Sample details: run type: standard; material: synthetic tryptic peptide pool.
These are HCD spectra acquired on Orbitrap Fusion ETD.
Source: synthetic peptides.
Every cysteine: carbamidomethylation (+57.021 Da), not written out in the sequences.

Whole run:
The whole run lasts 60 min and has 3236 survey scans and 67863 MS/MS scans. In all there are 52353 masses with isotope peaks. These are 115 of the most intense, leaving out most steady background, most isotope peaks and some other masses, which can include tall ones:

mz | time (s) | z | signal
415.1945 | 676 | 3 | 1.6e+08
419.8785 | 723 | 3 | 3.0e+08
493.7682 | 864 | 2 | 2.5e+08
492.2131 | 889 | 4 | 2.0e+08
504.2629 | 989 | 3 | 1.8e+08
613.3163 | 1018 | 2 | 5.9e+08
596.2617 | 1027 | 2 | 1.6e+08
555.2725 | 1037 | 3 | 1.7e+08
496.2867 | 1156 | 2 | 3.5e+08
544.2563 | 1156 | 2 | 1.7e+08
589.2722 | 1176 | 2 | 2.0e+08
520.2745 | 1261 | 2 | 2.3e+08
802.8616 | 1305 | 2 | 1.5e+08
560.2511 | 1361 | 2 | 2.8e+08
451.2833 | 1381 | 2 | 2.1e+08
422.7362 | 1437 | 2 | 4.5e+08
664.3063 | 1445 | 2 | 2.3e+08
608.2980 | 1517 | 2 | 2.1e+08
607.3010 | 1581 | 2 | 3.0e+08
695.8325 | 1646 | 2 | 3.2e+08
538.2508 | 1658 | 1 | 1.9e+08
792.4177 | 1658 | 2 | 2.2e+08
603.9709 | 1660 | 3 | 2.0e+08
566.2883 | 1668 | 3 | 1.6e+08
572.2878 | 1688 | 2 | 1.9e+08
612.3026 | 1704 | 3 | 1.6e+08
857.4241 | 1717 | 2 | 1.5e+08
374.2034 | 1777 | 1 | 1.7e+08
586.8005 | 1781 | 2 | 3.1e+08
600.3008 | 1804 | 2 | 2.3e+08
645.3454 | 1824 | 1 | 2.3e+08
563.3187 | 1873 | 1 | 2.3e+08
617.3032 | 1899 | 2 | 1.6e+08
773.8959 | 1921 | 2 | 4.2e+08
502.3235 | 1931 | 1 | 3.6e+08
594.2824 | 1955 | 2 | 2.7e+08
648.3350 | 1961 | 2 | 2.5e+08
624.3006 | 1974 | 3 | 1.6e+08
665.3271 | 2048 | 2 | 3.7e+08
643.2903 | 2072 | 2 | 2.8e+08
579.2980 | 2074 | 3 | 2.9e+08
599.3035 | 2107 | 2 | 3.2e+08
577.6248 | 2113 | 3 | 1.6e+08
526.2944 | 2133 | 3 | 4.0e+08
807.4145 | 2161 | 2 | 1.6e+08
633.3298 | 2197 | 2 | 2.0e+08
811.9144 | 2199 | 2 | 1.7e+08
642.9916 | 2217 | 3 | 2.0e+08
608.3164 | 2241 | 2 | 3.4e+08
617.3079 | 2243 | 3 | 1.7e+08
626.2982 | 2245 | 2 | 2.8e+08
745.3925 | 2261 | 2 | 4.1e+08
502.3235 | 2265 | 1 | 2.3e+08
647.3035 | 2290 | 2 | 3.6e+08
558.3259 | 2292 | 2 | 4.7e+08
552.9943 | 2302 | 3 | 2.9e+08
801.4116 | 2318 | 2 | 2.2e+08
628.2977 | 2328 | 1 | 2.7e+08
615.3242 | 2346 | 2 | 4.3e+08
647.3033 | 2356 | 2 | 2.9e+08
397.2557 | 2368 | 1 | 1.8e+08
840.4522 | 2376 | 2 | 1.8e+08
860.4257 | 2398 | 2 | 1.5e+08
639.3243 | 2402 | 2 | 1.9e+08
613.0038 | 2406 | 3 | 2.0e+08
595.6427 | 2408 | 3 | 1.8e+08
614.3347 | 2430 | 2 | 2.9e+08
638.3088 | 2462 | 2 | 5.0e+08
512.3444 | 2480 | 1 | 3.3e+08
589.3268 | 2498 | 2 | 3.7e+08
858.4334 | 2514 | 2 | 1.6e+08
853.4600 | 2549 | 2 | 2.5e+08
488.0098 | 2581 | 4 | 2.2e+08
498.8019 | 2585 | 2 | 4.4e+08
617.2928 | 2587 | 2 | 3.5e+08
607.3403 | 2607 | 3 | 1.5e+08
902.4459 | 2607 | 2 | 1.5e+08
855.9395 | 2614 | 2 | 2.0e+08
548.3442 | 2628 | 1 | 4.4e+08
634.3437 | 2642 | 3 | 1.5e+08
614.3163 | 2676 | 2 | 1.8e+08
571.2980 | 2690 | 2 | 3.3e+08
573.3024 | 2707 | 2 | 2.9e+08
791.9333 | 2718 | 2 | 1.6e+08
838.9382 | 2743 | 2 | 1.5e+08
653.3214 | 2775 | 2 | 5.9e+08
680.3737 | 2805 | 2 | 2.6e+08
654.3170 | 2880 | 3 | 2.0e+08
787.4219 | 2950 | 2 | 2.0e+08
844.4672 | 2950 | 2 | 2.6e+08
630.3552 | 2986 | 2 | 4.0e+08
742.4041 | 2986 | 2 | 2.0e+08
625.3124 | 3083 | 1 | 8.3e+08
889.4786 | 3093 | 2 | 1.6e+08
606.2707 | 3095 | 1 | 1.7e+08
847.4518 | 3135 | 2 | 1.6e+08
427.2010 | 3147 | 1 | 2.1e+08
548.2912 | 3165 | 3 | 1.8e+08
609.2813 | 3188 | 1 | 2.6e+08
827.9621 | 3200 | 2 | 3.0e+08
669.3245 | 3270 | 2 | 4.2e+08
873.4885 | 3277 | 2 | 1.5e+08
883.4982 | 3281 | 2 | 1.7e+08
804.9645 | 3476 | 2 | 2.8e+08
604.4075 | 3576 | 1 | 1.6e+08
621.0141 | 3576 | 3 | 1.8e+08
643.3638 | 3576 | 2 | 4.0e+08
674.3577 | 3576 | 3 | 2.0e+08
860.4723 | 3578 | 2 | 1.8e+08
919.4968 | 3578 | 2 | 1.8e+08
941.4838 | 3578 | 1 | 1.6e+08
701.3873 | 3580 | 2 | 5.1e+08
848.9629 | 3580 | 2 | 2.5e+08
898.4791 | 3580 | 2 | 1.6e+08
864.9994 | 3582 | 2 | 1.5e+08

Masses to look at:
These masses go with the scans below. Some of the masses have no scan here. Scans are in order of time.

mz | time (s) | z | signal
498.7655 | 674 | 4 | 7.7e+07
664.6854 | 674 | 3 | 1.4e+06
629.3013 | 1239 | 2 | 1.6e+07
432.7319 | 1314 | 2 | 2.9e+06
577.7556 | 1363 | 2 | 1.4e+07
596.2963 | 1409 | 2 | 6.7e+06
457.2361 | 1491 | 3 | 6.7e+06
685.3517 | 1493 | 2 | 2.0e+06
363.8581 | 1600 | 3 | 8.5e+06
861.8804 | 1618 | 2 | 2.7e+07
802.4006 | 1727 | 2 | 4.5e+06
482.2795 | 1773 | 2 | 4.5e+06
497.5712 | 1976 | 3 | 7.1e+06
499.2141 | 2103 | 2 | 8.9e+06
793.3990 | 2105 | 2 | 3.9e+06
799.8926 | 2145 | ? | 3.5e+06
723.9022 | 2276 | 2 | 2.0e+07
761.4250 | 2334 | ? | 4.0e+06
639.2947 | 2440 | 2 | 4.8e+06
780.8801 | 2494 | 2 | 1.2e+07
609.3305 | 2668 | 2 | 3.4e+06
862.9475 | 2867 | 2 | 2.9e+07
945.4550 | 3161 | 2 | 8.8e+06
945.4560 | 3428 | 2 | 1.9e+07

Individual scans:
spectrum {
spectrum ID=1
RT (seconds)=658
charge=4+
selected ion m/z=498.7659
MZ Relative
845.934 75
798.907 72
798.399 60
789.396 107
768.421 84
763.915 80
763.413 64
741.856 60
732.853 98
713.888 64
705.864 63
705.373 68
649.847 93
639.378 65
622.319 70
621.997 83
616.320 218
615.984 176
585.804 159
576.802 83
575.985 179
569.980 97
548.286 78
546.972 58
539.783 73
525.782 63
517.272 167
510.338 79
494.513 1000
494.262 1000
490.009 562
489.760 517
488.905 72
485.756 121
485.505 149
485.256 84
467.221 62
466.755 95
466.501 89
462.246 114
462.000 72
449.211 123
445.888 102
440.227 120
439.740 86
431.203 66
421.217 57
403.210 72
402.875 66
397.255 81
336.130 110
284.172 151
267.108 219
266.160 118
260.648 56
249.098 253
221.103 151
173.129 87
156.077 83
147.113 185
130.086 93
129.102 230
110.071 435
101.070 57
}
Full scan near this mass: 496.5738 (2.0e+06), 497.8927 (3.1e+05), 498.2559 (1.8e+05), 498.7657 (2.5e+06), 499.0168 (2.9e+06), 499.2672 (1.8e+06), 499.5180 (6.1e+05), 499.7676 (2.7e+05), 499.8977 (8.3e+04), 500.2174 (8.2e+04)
ID: EHSIVQKHHQEEIIHK
Match confidence: secure, 99%
Identified fragments:
ion	m/z
immonium Q	101.070
immonium H	110.071
y_1-H2O	129.102
y_1-NH3	130.086
y_1	147.113
b_2-H2O	249.098
y_2-H2O	266.160
b_2	267.108
y_2	284.172
b_3-H2O	336.130
y_3	397.255
b_7-NH3++	403.210
y_7-H2O++	439.740
y_7-NH3++	440.227
b_4-H2O	449.211
y_15++++	466.501
y_15++++ 13C	466.755
b_4	467.221
internal EEII	485.256
precursor-H2O++++	494.262
precursor-NH3++++	494.513
y_4	510.338
y_8++	517.272
b_9-H2O++	539.783
y_13+++	546.972
b_5-H2O	548.286
y_14+++	575.985
y_9-H2O++	576.802
y_9++	585.804
b_15+++	615.984
b_15+++ 13C	616.320
y_5	639.378
y_10++	649.847
y_11-NH3++	705.373
y_11-NH3++ 13C	705.864
y_11++	713.888
b_12-H2O++	732.853
b_12++	741.856
y_12++	763.413
y_12++ 13C	763.915
y_6	768.421
b_13-H2O++	789.396
b_13++	798.399
b_13++ 13C	798.907
b_14-H2O++	845.934

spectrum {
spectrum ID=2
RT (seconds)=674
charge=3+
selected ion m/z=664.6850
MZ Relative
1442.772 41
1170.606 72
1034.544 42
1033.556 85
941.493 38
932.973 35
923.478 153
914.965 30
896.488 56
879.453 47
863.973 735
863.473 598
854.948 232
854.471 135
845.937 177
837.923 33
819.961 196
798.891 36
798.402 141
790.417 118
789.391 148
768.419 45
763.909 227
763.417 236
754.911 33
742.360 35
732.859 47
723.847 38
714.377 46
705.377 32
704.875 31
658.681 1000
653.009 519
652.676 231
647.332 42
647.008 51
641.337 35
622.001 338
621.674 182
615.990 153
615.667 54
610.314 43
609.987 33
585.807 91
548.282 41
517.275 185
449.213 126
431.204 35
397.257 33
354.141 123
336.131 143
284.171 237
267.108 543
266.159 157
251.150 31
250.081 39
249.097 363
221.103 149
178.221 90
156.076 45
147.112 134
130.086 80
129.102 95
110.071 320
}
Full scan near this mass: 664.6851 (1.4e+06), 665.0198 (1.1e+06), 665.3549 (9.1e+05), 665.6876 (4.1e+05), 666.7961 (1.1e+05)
The same neutral mass as scan 1, in a different charge state and at about the same time. The peaks in common include that scan's b_13++, y_1, y_2, y_3, y_6, y_8++, y_9++ and y_12++.
ID: EHSIVQKHHQEEIIHK
Match confidence: secure, 99%
Identified fragments:
ion	m/z
immonium H	110.071
y_1-H2O	129.102
y_1-NH3	130.086
y_1	147.112
b_2-H2O	249.097
internal IH	251.150
y_2-H2O	266.159
b_2	267.108
y_2	284.171
b_3-H2O	336.131
b_3	354.141
y_3	397.257
b_4-H2O	449.213
y_8++	517.275
b_5-H2O	548.282
y_9++	585.807
y_15+++	621.674
y_15+++ 13C	622.001
y_10-NH3++	641.337
precursor-H2O+++	658.681
y_11-H2O++	704.875
y_11-NH3++	705.377
b_12-H2O++	732.859
y_12-NH3++	754.911
y_12++	763.417
y_12++ 13C	763.909
y_6	768.419
b_13-H2O++	789.391
b_13++	798.402
b_13++ 13C	798.891
y_13++	819.961
b_14-H2O++	845.937
y_14-H2O++	854.471
b_14++	854.948
y_14++	863.473
y_14++ 13C	863.973
y_7-NH3	879.453
y_7	896.488
b_15-NH3++	914.965
b_15++	923.478
b_8-H2O	941.493
y_8	1033.556
y_8 13C	1034.544
y_9	1170.606

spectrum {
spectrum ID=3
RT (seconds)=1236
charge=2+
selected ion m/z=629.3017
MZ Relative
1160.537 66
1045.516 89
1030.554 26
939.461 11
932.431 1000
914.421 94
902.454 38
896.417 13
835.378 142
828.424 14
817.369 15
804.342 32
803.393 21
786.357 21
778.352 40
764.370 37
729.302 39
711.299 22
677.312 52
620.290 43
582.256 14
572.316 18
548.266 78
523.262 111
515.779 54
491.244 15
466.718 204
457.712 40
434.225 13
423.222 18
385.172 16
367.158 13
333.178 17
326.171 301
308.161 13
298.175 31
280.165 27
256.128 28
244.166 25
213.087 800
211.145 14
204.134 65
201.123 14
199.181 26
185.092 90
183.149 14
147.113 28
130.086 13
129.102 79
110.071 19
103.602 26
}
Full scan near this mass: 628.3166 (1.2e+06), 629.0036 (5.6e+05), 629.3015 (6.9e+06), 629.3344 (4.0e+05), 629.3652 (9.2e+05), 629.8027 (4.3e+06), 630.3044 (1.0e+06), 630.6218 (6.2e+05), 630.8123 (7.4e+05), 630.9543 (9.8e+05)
ID: PDLPGTEGGTEGK
Match confidence: secure, 99%
Identified fragments:
ion	m/z
y_1-H2O	129.102
y_1-NH3	130.086
y_1	147.113
internal LP-CO	183.149
a_2	185.092
y_2	204.134
internal LP	211.145
b_2	213.087
internal PGT	256.128
a_3	298.175
b_3-H2O	308.161
b_3	326.171
y_3	333.178
internal PGTE	385.172
b_4	423.222
y_4	434.225
y_10-H2O++	457.712
y_10++	466.718
y_5	491.244
y_11++	523.262
y_6	548.266
precursor-H2O++	620.290
y_7	677.312
y_8	778.352
y_9-H2O	817.369
y_9	835.378
y_10-H2O	914.421
y_10	932.431
y_11	1045.516
y_12	1160.537

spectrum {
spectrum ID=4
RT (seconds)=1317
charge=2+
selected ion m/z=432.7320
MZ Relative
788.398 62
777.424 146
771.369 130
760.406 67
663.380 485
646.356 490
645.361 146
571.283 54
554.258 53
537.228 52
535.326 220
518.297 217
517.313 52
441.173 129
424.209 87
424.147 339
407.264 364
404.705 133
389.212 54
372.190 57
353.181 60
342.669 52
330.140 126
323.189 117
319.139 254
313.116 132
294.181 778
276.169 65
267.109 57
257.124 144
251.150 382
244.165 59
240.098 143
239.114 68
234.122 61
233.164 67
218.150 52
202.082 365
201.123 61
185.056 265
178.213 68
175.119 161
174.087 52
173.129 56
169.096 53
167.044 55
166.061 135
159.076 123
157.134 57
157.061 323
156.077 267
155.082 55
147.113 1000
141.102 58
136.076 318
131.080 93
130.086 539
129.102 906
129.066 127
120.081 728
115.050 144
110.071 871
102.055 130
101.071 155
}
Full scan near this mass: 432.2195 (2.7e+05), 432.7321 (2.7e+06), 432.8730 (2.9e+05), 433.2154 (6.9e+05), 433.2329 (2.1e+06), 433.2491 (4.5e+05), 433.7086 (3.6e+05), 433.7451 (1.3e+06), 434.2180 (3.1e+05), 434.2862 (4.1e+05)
ID: SNQQLFK
Match confidence: secure, 99%
Identified fragments:
ion	m/z
immonium Q	101.071
immonium F	120.081
y_1-H2O	129.102
y_1-NH3	130.086
y_1	147.113
a_2	174.087
b_2-NH3	185.056
b_2	202.082
internal QQ	257.124
y_2-H2O	276.169
y_2	294.181
b_3-NH3	313.116
b_3	330.140
y_6++	389.212
y_3	407.264
b_4-NH3	441.173
y_4-H2O	517.313
y_4-NH3	518.297
y_4	535.326
b_5-NH3	554.258
b_5	571.283
y_5-NH3	646.356
y_5	663.380
y_6	777.424

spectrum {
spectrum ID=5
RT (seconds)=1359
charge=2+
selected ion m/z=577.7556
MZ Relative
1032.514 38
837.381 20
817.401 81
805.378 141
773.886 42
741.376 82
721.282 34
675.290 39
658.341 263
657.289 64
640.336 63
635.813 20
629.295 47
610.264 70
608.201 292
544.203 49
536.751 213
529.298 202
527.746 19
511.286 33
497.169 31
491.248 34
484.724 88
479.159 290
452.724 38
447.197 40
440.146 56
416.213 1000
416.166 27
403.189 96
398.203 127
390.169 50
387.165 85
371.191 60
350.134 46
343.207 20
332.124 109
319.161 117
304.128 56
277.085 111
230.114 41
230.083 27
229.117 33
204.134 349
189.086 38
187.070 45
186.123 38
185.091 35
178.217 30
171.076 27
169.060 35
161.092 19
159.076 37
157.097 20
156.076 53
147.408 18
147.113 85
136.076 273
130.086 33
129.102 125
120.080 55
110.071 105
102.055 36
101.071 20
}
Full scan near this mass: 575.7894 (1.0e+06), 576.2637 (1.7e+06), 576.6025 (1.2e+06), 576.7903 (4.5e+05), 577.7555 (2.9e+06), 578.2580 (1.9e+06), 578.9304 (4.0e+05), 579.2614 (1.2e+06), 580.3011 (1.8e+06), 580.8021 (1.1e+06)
ID: EGYM[Oxidation]ELPDGK
Match confidence: secure, 99%
Identified fragments:
ion	m/z
a_1	102.055
y_1-H2O	129.102
y_1-NH3	130.086
immonium Y	136.076
y_1	147.113
a_2	159.076
b_2-H2O	169.060
y_2-H2O	186.123
b_2	187.070
y_2	204.134
internal M[Oxidation]E	277.085
y_3	319.161
b_3-H2O	332.124
b_3	350.134
y_7-CH4SO++	371.191
internal M[Oxidation]EL	390.169
y_4-H2O	398.203
y_7++	403.189
y_4	416.213
internal YM[Oxidation]E	440.146
y_8-CH4SO++	452.724
b_4-H2O	479.159
y_8++	484.724
b_4	497.169
y_5-H2O	511.286
y_5	529.298
b_5-H2O	608.201
y_6-H2O	640.336
y_6	658.341
b_6-CH4SO	675.290
b_6-H2O	721.282
y_7-CH4SO	741.376
y_7	805.378

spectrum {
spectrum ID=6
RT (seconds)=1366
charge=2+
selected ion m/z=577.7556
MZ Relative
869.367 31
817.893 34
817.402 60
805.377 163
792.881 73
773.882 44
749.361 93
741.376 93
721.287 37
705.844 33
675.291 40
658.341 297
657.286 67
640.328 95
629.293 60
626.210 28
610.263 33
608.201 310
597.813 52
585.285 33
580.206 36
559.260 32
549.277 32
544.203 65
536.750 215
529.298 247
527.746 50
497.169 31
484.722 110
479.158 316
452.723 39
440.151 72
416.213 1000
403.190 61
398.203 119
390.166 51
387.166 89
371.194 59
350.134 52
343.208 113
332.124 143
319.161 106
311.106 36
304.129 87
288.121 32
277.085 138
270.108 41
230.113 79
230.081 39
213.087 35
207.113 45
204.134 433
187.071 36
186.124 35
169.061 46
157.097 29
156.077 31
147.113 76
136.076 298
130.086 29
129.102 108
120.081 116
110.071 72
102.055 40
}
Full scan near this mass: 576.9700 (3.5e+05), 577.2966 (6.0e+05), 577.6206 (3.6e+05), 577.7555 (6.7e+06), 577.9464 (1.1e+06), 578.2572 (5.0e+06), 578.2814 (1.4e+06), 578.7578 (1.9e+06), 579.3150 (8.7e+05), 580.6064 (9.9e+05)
The same precursor as scan 5 and at about the same time. The peaks in common include that scan's y_2, y_3, y_4, y_5, y_6, y_7, y_7++ and y_8++.
ID: EGYM[Oxidation]ELPDGK
Match confidence: secure, 99%
Identified fragments:
ion	m/z
a_1	102.055
y_1-H2O	129.102
y_1-NH3	130.086
immonium Y	136.076
y_1	147.113
b_2-H2O	169.061
y_2-H2O	186.124
b_2	187.071
y_2	204.134
internal PD	213.087
internal PDG	270.108
internal M[Oxidation]E	277.085
internal YM[Oxidation]	311.106
y_3	319.161
b_3-H2O	332.124
b_3	350.134
y_7-CH4SO++	371.194
internal M[Oxidation]EL	390.166
y_4-H2O	398.203
y_7++	403.190
y_4	416.213
internal YM[Oxidation]E	440.151
y_8-CH4SO++	452.723
b_4-H2O	479.158
y_8++	484.722
b_4	497.169
y_5	529.298
b_5-H2O	608.201
b_5	626.210
y_6-H2O	640.328
y_6	658.341
b_6-CH4SO	675.291
b_6-H2O	721.287
y_7-CH4SO	741.376
y_7	805.377

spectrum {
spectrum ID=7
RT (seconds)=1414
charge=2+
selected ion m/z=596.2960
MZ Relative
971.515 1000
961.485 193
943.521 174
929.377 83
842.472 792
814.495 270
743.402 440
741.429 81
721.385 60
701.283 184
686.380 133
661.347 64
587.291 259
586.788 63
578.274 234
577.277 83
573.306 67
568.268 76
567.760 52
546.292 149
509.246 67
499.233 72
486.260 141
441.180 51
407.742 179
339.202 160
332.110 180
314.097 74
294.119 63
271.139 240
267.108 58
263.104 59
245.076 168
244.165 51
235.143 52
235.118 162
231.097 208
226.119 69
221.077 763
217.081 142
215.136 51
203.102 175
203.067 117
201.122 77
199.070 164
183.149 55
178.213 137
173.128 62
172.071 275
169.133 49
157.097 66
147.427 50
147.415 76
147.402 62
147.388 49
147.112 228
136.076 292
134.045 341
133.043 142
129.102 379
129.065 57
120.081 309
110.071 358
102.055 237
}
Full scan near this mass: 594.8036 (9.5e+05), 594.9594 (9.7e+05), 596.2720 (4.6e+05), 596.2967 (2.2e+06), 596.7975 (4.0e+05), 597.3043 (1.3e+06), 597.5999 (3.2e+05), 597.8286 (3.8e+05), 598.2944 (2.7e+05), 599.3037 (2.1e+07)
ID: TEVRSLGVESD
Match confidence: secure, 99%
Identified fragments:
ion	m/z
immonium E	102.055
internal GV-CO	129.102
y_1	134.045
internal GV	157.097
internal SL-CO	173.128
internal ES-H2O	199.070
internal SL	201.122
y_2-H2O	203.067
a_2	203.102
internal ES	217.081
y_2	221.077
b_2	231.097
y_3-H2O	332.110
precursor-H2O++	587.291
b_6	686.380
b_7	743.402
b_8	842.472
a_9	943.521
y_9	961.485
b_9	971.515

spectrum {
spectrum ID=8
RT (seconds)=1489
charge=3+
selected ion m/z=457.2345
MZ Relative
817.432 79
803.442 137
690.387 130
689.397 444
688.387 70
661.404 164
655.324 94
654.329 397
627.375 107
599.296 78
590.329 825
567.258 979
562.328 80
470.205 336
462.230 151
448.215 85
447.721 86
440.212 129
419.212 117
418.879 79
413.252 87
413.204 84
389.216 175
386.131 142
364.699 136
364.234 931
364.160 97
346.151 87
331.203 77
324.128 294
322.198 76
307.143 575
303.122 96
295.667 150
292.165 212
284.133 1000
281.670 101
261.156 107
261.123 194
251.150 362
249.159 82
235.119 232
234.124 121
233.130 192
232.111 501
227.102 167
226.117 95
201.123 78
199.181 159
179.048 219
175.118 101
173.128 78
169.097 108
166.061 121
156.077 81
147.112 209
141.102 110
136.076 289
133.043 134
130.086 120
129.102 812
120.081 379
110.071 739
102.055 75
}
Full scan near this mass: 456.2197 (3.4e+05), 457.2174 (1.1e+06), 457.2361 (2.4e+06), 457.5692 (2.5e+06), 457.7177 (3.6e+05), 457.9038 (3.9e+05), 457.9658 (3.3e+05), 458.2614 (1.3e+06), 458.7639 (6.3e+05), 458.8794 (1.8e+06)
ID: IIHPEVNPYKC
Match confidence: probable, 95%
Identified fragments:
ion	m/z
immonium E	102.055
immonium H	110.071
immonium C(cam)	133.043
immonium Y	136.076
y_1	179.048
a_2	199.181
internal PE	227.102
internal PY-CO	233.130
internal HP	235.119
internal IH	251.150
internal PY	261.123
y_4++	284.133
internal YK	292.165
b_5++	295.667
y_2	307.143
internal HPE-H2O	346.151
internal HPE	364.160
b_3	364.234
internal PYK	389.216
internal PEVN	440.212
y_3	470.205
a_5	562.328
y_4	567.258
b_5	590.329
a_6	661.404
b_6	689.397
b_7	803.442

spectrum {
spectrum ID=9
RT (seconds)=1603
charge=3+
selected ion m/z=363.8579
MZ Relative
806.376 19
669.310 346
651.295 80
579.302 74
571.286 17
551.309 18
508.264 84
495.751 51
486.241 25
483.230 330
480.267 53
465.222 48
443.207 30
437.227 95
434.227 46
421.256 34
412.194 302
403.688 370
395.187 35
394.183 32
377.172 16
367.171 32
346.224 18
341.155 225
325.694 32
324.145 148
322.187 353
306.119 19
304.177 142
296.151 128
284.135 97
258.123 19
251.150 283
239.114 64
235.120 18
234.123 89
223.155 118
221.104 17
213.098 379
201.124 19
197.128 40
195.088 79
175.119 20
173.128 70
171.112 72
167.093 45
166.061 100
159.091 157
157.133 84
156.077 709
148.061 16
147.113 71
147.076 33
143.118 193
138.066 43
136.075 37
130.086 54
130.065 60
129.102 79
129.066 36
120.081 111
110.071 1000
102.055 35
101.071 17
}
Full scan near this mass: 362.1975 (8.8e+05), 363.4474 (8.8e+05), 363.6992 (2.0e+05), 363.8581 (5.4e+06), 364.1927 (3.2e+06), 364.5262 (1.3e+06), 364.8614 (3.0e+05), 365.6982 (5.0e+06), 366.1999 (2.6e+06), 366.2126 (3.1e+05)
ID: VALHWAAGAGH
Match confidence: secure, 99%
Identified fragments:
ion	m/z
internal AG-CO	101.071
immonium H	110.071
internal AG	129.066
y_1-H2O	138.066
a_2	143.118
y_1	156.077
immonium W	159.091
b_2	171.112
y_2-H2O	195.088
y_2	213.098
internal LH-CO	223.155
internal LH	251.150
internal WA	258.123
y_3	284.135
internal HW-CO	296.151
internal ALH	322.187
internal HW	324.145
y_4	341.155
internal HWA	395.187
y_8++	403.688
y_5	412.194
b_4	421.256
internal LHW	437.227
y_6	483.230
y_10++	495.751
internal ALHW	508.264
y_7	669.310
y_8	806.376

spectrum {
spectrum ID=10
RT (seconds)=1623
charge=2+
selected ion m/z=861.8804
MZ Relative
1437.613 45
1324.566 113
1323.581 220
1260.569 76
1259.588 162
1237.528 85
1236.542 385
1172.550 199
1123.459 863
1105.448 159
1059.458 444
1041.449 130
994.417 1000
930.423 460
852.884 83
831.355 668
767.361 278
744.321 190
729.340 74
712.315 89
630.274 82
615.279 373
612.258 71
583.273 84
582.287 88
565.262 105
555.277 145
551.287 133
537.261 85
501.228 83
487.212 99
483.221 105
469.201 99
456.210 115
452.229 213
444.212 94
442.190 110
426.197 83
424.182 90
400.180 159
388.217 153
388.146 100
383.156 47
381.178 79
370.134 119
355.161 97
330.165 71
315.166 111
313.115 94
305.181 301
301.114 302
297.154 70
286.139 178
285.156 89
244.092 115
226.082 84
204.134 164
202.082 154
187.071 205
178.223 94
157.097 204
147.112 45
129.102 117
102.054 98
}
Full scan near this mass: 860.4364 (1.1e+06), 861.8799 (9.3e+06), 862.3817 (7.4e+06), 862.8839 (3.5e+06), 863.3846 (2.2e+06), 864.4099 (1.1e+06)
ID: VGENSLEYSEYM[Oxidation]TGK
Match confidence: secure, 99%
Identified fragments:
ion	m/z
immonium E	102.054
a_2	129.102
y_1	147.112
b_2	157.097
internal GE	187.071
internal NS	202.082
y_2	204.134
internal EN-H2O	226.082
internal EN	244.092
b_3	286.139
internal NSL-H2O	297.154
internal GEN	301.114
y_3	305.181
internal NSL	315.166
internal SLE	330.165
b_4-NH3	383.156
internal GENS	388.146
y_4-CH4SO	388.217
b_4	400.180
internal ENSL	444.212
b_5-H2O	469.201
b_5	487.212
y_5-CH4SO	551.287
b_6-H2O	582.287
b_6-NH3	583.273
y_5	615.279
b_7-NH3	712.315
b_7	729.340
y_6	744.321
y_7-CH4SO	767.361
y_7	831.355
y_8-CH4SO	930.423
y_8	994.417
y_9-CH4SO	1059.458
y_9-H2O	1105.448
y_9	1123.459
y_10-CH4SO	1172.550
y_10	1236.542
y_10 13C	1237.528
y_11-CH4SO	1259.588
y_11	1323.581
y_11 13C	1324.566
y_12	1437.613

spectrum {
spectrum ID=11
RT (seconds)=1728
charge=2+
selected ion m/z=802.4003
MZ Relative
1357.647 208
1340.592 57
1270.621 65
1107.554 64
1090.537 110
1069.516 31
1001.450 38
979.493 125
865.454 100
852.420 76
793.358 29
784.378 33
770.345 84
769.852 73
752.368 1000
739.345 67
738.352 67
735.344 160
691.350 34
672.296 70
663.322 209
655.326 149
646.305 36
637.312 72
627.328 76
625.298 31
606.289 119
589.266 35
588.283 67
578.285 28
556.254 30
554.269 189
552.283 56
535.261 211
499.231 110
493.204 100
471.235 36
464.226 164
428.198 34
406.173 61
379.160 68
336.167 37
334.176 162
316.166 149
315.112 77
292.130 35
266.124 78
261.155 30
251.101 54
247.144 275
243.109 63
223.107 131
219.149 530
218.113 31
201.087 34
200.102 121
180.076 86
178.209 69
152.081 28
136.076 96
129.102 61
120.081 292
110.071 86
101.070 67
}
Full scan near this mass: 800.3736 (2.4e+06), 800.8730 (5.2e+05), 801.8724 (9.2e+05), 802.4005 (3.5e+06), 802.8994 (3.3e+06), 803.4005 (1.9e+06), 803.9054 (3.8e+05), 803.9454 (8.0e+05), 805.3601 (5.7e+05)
ID: FVSYQNIPTHQAQA
Match confidence: secure, 99%
Identified fragments:
ion	m/z
immonium Q	101.070
immonium H	110.071
immonium F	120.081
immonium Y	136.076
y_2-H2O	200.102
y_2-NH3	201.087
y_2	218.113
a_2	219.149
internal SY-CO	223.107
internal QN	243.109
b_2	247.144
internal SY	251.101
internal HQ	266.124
internal YQ	292.130
b_3-H2O	316.166
b_3	334.176
internal PTH	336.167
internal SYQ	379.160
internal YQN	406.173
internal PTHQ	464.226
internal SYQN	493.204
internal PTHQA	535.261
y_5	554.269
b_5	625.298
y_6-H2O	637.312
internal PTHQAQ	663.322
y_7-NH3	735.344
b_6	739.345
y_7	752.368
b_7	852.420
y_8	865.454
y_9	979.493
y_10-NH3	1090.537
y_10	1107.554
y_11	1270.621
y_12	1357.647

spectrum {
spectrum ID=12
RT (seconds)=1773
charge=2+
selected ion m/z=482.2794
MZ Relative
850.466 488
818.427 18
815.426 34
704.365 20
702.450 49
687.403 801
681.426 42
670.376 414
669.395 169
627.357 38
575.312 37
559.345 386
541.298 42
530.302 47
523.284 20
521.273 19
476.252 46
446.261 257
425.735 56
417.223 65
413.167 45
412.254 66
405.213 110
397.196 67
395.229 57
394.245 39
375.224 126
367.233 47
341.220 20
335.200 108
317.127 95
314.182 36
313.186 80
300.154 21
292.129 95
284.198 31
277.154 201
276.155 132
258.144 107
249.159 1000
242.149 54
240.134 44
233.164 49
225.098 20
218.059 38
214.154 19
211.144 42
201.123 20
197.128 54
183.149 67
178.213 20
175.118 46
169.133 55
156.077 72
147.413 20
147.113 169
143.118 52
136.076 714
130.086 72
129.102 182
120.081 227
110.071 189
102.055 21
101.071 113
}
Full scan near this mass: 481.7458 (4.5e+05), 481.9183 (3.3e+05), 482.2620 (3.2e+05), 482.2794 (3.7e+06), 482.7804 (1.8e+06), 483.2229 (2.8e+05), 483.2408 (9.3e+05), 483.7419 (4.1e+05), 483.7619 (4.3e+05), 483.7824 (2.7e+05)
ID: LYQLAVEK
Match confidence: secure, 99%
Identified fragments:
ion	m/z
immonium Q	101.071
immonium E	102.055
y_1-H2O	129.102
y_1-NH3	130.086
immonium Y	136.076
y_1	147.113
internal QL-CO	214.154
internal QL	242.149
a_2	249.159
y_2-H2O	258.144
y_2	276.155
b_2	277.154
internal LAV	284.198
internal YQ	292.129
internal AVE	300.154
internal QLA	313.186
y_6-H2O++	335.200
y_3	375.224
b_3	405.213
internal QLAV	412.254
y_7-NH3++	417.223
y_7++	425.735
y_4	446.261
internal YQLA	476.252
y_5	559.345
y_6-H2O	669.395
y_6	687.403
y_7	850.466

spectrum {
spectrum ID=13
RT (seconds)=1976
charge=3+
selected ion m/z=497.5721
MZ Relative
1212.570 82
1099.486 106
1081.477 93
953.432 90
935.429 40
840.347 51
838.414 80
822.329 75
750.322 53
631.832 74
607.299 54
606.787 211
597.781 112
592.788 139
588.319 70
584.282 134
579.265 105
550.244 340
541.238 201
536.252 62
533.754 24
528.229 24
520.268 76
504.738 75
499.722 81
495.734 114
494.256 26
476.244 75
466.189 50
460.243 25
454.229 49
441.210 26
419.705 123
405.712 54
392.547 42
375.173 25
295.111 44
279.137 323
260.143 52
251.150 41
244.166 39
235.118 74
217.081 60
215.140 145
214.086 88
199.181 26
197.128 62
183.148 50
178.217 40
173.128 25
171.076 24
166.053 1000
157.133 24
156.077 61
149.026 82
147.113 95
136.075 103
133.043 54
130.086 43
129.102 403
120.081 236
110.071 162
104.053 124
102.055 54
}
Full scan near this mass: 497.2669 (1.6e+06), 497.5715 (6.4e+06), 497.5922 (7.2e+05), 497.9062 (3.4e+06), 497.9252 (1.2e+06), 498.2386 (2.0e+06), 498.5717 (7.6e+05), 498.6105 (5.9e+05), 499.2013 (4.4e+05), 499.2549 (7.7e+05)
ID: MKPHCAICTLLM[Oxidation]
Match confidence: secure, 99%
Identified fragments:
ion	m/z
y_1-CH4SO	102.055
immonium M	104.053
immonium H	110.071
immonium C(cam)	133.043
y_1	166.053
y_2-CH4SO	215.140
internal PH	235.118
b_2	260.143
y_2	279.137
internal ICT	375.173
b_7++	419.705
internal PHCA	466.189
b_4-H2O	476.244
b_4	494.256
b_8++	499.722
b_9-H2O++	541.238
b_9++	550.244
internal PHCAI	579.265
b_10-H2O++	597.781
b_10++	606.787
b_10++ 13C	607.299
b_7	838.414
b_9-H2O	1081.477
b_9	1099.486
b_10	1212.570

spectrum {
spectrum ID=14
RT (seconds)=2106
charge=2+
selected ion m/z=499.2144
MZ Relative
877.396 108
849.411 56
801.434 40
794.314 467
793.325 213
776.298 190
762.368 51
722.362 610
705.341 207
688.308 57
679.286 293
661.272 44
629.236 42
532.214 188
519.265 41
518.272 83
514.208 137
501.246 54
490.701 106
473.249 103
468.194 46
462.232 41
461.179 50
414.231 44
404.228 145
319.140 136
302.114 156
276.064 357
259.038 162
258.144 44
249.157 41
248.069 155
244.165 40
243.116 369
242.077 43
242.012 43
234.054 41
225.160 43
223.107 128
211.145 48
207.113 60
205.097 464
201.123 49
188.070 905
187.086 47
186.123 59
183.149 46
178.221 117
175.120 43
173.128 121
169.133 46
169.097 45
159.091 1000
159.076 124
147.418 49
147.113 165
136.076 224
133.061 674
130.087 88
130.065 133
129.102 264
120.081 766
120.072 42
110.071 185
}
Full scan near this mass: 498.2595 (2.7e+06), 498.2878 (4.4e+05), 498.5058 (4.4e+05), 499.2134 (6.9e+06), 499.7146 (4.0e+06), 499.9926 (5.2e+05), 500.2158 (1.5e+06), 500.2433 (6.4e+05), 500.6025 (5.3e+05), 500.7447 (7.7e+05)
ID: DCGKAFNW
Match confidence: secure, 99%
Identified fragments:
ion	m/z
immonium F	120.081
immonium W	159.091
internal GK	186.123
y_1-H2O	187.086
y_1	205.097
a_2	248.069
b_2	276.064
y_2-NH3	302.114
y_2	319.140
internal GKAF	404.228
b_4	461.179
precursor-NH3++	490.701
b_5-H2O	514.208
b_5	532.214
b_6-H2O	661.272
b_6	679.286
y_6-NH3	705.341
y_6	722.362
b_7-NH3	776.298
b_7	793.325

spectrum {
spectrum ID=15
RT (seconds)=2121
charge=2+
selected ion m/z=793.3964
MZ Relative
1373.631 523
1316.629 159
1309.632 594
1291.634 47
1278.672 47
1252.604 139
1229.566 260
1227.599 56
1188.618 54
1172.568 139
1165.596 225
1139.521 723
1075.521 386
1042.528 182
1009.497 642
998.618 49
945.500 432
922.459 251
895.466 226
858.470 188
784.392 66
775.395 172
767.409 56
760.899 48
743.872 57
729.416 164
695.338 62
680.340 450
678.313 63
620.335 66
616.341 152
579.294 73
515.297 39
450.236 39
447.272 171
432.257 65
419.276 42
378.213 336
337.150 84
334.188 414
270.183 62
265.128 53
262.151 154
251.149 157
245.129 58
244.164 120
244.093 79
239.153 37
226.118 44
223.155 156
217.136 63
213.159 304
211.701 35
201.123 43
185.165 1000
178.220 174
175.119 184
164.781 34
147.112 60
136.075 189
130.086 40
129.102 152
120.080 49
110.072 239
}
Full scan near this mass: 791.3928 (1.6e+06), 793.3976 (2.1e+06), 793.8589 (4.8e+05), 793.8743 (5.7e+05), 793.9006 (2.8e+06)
ID: VIGSGYSEITM[Oxidation]AVSR
Match confidence: secure, 99%
Identified fragments:
ion	m/z
immonium Y	136.075
y_1	175.119
a_2	185.165
b_2	213.159
y_2-NH3	245.129
y_2	262.151
b_3	270.183
y_4	432.257
y_5-CH4SO	515.297
y_5	579.294
y_6-CH4SO	616.341
y_13-H2O++	678.313
y_6	680.340
y_7-CH4SO	729.416
y_14++	743.872
precursor-H2O++	784.392
y_8-CH4SO	858.470
y_8	922.459
y_9-CH4SO	945.500
y_9	1009.497
y_11-CH4SO	1165.596
y_10	1172.568
y_11	1229.566
y_12-CH4SO	1252.604
y_13-CH4SO	1309.632
y_12	1316.629
y_13	1373.631

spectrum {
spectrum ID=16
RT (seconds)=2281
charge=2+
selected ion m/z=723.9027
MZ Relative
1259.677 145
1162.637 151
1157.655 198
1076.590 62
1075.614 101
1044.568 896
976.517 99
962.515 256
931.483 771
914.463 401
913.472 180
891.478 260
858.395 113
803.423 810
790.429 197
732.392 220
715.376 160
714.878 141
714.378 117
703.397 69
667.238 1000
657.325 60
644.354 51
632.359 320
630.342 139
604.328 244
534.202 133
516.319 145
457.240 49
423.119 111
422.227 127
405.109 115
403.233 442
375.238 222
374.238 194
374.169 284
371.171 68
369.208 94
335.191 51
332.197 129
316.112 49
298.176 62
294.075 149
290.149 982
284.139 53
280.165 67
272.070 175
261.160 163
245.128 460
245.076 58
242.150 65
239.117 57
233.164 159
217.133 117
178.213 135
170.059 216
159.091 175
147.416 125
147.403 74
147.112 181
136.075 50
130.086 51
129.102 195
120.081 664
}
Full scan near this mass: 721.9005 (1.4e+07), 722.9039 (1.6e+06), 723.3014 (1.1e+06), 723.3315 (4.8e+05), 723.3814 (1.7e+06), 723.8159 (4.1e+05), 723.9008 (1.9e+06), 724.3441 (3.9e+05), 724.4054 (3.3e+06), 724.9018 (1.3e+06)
ID: AAFLLQAQTENIK
Match confidence: secure, 99%
Identified fragments:
ion	m/z
immonium F	120.081
y_1-H2O	129.102
y_1-NH3	130.086
y_1	147.112
internal FL-CO	233.164
internal LQ	242.150
internal FL	261.160
b_3	290.149
internal AFL	332.197
y_3	374.238
a_4	375.238
b_4	403.233
y_8-H2O++	457.240
b_5	516.319
y_5	604.328
y_6-H2O	714.378
y_6	732.392
y_7	803.423
y_8-H2O	913.472
y_8-NH3	914.463
y_8	931.483
y_9	1044.568
y_10	1157.655

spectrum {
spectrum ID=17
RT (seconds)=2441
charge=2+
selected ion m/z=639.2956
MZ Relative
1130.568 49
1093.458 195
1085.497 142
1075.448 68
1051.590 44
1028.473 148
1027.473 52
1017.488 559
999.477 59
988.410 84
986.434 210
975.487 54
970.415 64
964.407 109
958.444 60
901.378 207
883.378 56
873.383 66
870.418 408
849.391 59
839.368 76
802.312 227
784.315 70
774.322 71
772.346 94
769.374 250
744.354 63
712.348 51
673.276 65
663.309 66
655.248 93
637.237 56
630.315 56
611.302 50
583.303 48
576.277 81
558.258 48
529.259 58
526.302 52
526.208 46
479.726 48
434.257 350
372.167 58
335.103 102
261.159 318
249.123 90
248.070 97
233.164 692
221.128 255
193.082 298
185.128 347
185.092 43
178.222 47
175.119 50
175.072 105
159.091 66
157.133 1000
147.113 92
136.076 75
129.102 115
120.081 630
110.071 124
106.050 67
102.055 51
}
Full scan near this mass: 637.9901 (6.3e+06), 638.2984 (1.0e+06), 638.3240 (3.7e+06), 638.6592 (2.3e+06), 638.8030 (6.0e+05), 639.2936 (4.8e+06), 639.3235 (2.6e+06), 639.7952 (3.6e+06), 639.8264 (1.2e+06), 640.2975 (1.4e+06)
ID: AIEDWSHFVSS
Match confidence: secure, 99%
Identified fragments:
ion	m/z
immonium E	102.055
y_1	106.050
immonium H	110.071
immonium F	120.081
a_2	157.133
immonium W	159.091
y_2-H2O	175.072
b_2	185.128
y_2	193.082
internal SHF	372.167
internal DWSH	526.208
y_5	576.277
y_6	663.309
b_7	839.368
y_7	849.391
a_8	958.444
y_8	964.407
b_8	986.434
y_9-H2O	1075.448
b_9	1085.497
y_9	1093.458

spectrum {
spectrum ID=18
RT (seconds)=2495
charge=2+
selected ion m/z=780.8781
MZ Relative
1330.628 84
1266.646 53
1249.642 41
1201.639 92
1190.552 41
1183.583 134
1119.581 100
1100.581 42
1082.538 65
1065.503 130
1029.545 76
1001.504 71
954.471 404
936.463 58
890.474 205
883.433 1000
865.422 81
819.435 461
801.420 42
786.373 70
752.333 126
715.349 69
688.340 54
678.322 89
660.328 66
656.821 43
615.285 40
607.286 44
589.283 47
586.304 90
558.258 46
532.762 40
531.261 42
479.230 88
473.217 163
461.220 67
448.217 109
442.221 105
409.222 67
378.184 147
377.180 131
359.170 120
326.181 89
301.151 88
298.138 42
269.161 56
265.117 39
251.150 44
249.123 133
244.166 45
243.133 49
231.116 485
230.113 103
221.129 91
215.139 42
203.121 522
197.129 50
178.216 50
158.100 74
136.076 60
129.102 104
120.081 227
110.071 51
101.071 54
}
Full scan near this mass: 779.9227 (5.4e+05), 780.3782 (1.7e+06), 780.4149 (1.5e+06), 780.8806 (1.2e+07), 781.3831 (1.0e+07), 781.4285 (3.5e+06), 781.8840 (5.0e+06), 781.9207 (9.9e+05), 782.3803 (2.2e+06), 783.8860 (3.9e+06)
ID: MVFTQAPAEIM[Oxidation]GHL
Match confidence: secure, 99%
Identified fragments:
ion	m/z
immonium Q	101.071
immonium H	110.071
immonium F	120.081
a_2	203.121
internal EI-CO	215.139
internal FT-CO	221.129
internal TQ	230.113
b_2	231.116
internal EI	243.133
internal FT	249.123
y_2-H2O	251.150
y_2	269.161
internal PAE	298.138
internal TQA	301.151
y_3	326.181
internal FTQ-H2O	359.170
internal FTQ	377.180
b_3	378.184
y_4-CH4SO	409.222
y_8++	442.221
internal FTQA	448.217
b_4-H2O	461.220
y_4	473.217
b_4	479.230
y_10-H2O++	532.762
internal PAEIM[Oxidation]	558.258
y_5	586.304
b_5-H2O	589.283
b_5	607.286
internal PAEIM[Oxidation]G	615.285
y_12-H2O++	656.821
b_6-H2O	660.328
b_6	678.322
y_6	715.349
y_7	786.373
y_8-CH4SO	819.435
y_8-H2O	865.422
y_8	883.433
y_9-CH4SO	890.474
y_9-H2O	936.463
y_9	954.471
y_10-NH3	1065.503
y_10	1082.538
y_11-CH4SO	1119.581
y_11	1183.583
y_12-CH4SO	1266.646
y_12	1330.628

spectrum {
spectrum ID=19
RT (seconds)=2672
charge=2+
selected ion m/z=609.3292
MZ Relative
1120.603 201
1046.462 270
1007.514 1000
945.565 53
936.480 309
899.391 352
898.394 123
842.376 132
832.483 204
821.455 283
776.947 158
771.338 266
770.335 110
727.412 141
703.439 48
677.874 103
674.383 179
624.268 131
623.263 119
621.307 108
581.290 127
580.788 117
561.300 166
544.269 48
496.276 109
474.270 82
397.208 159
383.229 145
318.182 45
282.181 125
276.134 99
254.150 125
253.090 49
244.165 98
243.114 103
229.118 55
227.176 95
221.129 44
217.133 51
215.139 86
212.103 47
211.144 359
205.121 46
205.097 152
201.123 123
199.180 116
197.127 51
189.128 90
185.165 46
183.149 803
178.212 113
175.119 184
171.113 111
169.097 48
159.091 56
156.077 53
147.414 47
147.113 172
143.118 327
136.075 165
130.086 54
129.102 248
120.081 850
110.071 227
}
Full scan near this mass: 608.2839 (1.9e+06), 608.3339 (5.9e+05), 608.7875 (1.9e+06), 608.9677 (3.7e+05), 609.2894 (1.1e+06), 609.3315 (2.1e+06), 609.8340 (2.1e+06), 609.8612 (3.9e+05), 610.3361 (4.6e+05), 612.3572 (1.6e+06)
ID: PIADFLSVAER
Match confidence: secure, 99%
Identified fragments:
ion	m/z
immonium F	120.081
internal VA-CO	143.118
internal VA	171.113
y_1	175.119
a_2	183.149
internal LS	201.123
b_2	211.144
b_3	282.181
b_4	397.208
y_4	474.270
b_5	544.269
y_5	561.300
y_6	674.383
y_7	821.455
y_8	936.480
y_9	1007.514
y_10	1120.603

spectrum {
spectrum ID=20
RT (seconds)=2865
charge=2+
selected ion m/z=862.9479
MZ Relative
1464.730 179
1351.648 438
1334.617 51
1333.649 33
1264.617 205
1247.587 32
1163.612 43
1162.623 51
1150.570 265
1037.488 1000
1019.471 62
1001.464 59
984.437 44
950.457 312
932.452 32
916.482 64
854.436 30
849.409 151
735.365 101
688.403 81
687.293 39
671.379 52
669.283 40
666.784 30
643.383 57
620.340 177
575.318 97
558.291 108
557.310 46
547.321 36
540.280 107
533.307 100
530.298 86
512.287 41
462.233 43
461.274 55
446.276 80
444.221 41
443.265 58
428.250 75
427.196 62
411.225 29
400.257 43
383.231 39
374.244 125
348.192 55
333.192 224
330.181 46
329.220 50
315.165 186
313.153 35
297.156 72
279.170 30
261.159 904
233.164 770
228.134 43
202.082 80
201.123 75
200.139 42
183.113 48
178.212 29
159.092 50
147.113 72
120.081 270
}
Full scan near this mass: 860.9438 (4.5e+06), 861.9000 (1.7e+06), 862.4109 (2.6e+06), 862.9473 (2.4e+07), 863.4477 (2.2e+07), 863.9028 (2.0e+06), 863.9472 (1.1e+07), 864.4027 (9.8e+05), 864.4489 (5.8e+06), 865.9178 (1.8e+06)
ID: LFLSNLSTNDSSLWK
Match confidence: secure, 99%
Identified fragments:
ion	m/z
immonium F	120.081
y_1	147.113
immonium W	159.092
internal LS-H2O	183.113
internal NL-CO	200.139
internal LS	201.123
internal SN	202.082
internal NL	228.134
a_2	233.164
b_2	261.159
internal LSN-H2O	297.156
internal LSN	315.165
internal FLS-H2O	330.181
y_2	333.192
internal FLS	348.192
b_3	374.244
internal LSNL	428.250
b_4-H2O	443.265
y_3	446.276
b_4	461.274
internal FLSN	462.233
y_4	533.307
a_5	547.321
b_5-H2O	557.310
b_5-NH3	558.291
b_5	575.318
y_5	620.340
b_6-NH3	671.379
b_6	688.403
y_6	735.365
y_7	849.409
precursor-NH3++	854.436
y_8-H2O	932.452
y_8	950.457
y_9-H2O	1019.471
y_9	1037.488
y_10	1150.570
y_11-NH3	1247.587
y_11	1264.617
y_12-NH3	1334.617
y_12	1351.648
y_13	1464.730

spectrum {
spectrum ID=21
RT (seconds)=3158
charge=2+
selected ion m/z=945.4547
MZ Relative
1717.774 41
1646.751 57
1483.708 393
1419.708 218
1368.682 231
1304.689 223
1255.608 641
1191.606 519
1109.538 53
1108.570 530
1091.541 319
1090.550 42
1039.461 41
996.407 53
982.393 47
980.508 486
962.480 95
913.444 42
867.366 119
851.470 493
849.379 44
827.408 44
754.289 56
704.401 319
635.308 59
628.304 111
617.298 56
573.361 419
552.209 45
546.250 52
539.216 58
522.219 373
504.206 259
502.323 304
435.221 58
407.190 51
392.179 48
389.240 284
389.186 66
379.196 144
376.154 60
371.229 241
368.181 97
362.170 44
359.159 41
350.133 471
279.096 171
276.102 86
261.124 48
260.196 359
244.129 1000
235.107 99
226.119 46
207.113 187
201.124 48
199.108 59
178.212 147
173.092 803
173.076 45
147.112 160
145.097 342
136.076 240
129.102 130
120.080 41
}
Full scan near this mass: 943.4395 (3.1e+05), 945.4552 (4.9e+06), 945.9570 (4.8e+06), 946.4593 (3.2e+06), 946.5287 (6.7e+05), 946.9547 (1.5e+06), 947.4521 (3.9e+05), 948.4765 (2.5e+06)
ID: TAAYDIM[Oxidation]QEFMALELK
Match confidence: secure, 99%
Identified fragments:
ion	m/z
immonium F	120.080
y_1-H2O	129.102
immonium Y	136.076
a_2	145.097
y_1	147.112
b_2	173.092
internal AY-CO	207.113
b_3-H2O	226.119
internal AY	235.107
b_3	244.129
y_2	260.196
internal IM[Oxidation]	261.124
internal M[Oxidation]Q	276.102
internal YD	279.096
internal AYD	350.133
y_3-H2O	371.229
internal DIM[Oxidation]	376.154
a_4	379.196
b_4-H2O	389.186
y_3	389.240
internal YDI	392.179
b_4	407.190
y_4	502.323
b_5-H2O	504.206
b_5	522.219
internal YDIM[Oxidation]	539.216
internal M[Oxidation]QEF	552.209
y_5	573.361
b_6-H2O	617.298
y_10++	628.304
b_6	635.308
y_6	704.401
y_7	851.470
precursor-CH4SO++	913.444
y_8	980.508
y_9-H2O	1090.550
y_9-NH3	1091.541
y_9	1108.570
y_10-CH4SO	1191.606
y_10	1255.608
y_11-CH4SO	1304.689
y_11	1368.682
y_12-CH4SO	1419.708
y_12	1483.708

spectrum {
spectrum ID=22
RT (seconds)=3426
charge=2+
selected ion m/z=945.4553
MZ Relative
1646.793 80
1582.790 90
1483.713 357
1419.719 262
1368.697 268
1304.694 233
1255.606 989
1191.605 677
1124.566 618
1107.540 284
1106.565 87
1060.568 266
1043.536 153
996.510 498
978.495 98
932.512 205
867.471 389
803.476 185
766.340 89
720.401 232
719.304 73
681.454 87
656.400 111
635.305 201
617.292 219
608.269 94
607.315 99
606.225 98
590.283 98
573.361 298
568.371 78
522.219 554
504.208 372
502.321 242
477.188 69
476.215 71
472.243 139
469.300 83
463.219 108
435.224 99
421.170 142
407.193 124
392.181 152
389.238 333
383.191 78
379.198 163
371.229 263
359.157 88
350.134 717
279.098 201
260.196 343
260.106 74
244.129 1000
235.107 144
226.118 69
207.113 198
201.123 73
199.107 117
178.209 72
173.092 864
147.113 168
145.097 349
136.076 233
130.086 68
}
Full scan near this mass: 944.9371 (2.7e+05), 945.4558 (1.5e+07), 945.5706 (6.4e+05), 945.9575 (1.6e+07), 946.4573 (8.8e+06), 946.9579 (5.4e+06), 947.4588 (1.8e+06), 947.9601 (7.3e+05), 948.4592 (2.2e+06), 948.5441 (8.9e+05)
The same precursor as scan 21, but 4 min later. A modification may sit on another residue here, which would move the fragments between the two sites. The peaks in common include that scan's y_1, y_2, y_3, y_4, y_5, y_10, y_11 and y_12.
ID: TAAYDIMQEFM[Oxidation]ALELK
Match confidence: secure, 99%
Identified fragments:
ion	m/z
y_1-NH3	130.086
immonium Y	136.076
a_2	145.097
y_1	147.113
b_2	173.092
internal AY-CO	207.113
b_3-H2O	226.118
internal AY	235.107
b_3	244.129
internal MQ	260.106
y_2	260.196
internal YD	279.098
internal AYD	350.134
y_3-H2O	371.229
a_4	379.198
y_3	389.238
internal YDI	392.181
b_4	407.193
internal AAYD	421.170
internal AYDI	463.219
y_4	502.321
b_5-H2O	504.208
b_5	522.219
y_5	573.361
a_6	607.315
b_6-H2O	617.292
b_6	635.305
y_6-CH4SO	656.400
y_6	720.401
b_7	766.340
y_7-CH4SO	803.476
y_7	867.471
y_8-CH4SO	932.512
y_8-H2O	978.495
y_8	996.510
y_9-CH4SO	1060.568
y_9-H2O	1106.565
y_9-NH3	1107.540
y_9	1124.566
y_10-CH4SO	1191.605
y_10	1255.606
y_11-CH4SO	1304.694
y_11	1368.697
y_12-CH4SO	1419.719
y_12	1483.713
y_13-CH4SO	1582.790
y_13	1646.793

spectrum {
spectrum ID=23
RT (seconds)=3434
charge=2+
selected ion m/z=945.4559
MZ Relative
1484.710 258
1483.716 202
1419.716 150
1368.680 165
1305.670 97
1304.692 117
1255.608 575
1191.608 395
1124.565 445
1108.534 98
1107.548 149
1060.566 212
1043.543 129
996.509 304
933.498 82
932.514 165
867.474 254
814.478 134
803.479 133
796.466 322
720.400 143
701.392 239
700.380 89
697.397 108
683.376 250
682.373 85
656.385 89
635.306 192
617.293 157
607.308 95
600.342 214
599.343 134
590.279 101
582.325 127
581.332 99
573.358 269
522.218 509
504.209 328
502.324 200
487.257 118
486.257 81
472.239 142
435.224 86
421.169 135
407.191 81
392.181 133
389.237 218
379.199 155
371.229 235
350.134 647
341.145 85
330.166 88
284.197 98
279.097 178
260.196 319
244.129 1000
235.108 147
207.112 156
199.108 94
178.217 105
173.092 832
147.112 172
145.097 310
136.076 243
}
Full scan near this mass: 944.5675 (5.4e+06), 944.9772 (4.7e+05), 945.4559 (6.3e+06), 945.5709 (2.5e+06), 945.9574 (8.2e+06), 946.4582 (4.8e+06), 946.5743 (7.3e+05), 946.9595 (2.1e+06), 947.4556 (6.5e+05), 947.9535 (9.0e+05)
The same precursor as scan 22 and at about the same time. Shared peaks include scan 22's y_5, y_6, y_7, y_8, y_9, y_10, y_11 and y_12.
ID: TAAYDIMQEFM[Oxidation]ALELK
Match confidence: secure, 99%
Identified fragments:
ion	m/z
immonium Y	136.076
a_2	145.097
y_1	147.112
b_2	173.092
internal AY-CO	207.112
internal AY	235.108
b_3	244.129
y_2	260.196
internal YD	279.097
internal AYD	350.134
y_3-H2O	371.229
a_4	379.199
y_3	389.237
internal YDI	392.181
b_4	407.191
internal AAYD	421.169
y_4	502.324
b_5-H2O	504.209
b_5	522.218
y_5	573.358
a_6	607.308
b_6-H2O	617.293
b_6	635.306
y_6	720.400
y_7	867.474
y_8-CH4SO	932.514
y_8	996.509
y_9-CH4SO	1060.566
y_9-NH3	1107.548
y_9-NH3 13C	1108.534
y_9	1124.565
y_10-CH4SO	1191.608
y_10	1255.608
y_11-CH4SO	1304.692
y_11	1368.680
y_12-CH4SO	1419.716
y_12	1483.716
y_12 13C	1484.710

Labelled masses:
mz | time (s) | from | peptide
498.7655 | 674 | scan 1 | EHSIVQKHHQEEIIHK
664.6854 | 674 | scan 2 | EHSIVQKHHQEEIIHK
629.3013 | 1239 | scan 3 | PDLPGTEGGTEGK
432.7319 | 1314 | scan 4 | SNQQLFK
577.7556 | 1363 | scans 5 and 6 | EGYM[Oxidation]ELPDGK
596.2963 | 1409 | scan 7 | TEVRSLGVESD
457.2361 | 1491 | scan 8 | IIHPEVNPYKC
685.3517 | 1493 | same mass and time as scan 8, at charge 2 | IIHPEVNPYKC
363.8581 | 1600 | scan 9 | VALHWAAGAGH
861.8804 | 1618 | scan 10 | VGENSLEYSEYM[Oxidation]TGK
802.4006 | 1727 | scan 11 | FVSYQNIPTHQAQA
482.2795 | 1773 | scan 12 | LYQLAVEK
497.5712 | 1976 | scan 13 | MKPHCAICTLLM[Oxidation]
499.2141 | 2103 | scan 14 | DCGKAFNW
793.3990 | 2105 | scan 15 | VIGSGYSEITM[Oxidation]AVSR
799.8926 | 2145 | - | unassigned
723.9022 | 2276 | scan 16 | AAFLLQAQTENIK
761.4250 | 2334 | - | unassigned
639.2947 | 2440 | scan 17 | AIEDWSHFVSS
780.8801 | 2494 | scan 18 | MVFTQAPAEIM[Oxidation]GHL
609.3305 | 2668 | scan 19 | PIADFLSVAER
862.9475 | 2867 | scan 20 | LFLSNLSTNDSSLWK
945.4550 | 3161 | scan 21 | TAAYDIM[Oxidation]QEFMALELK
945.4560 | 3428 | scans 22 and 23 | TAAYDIMQEFM[Oxidation]ALELK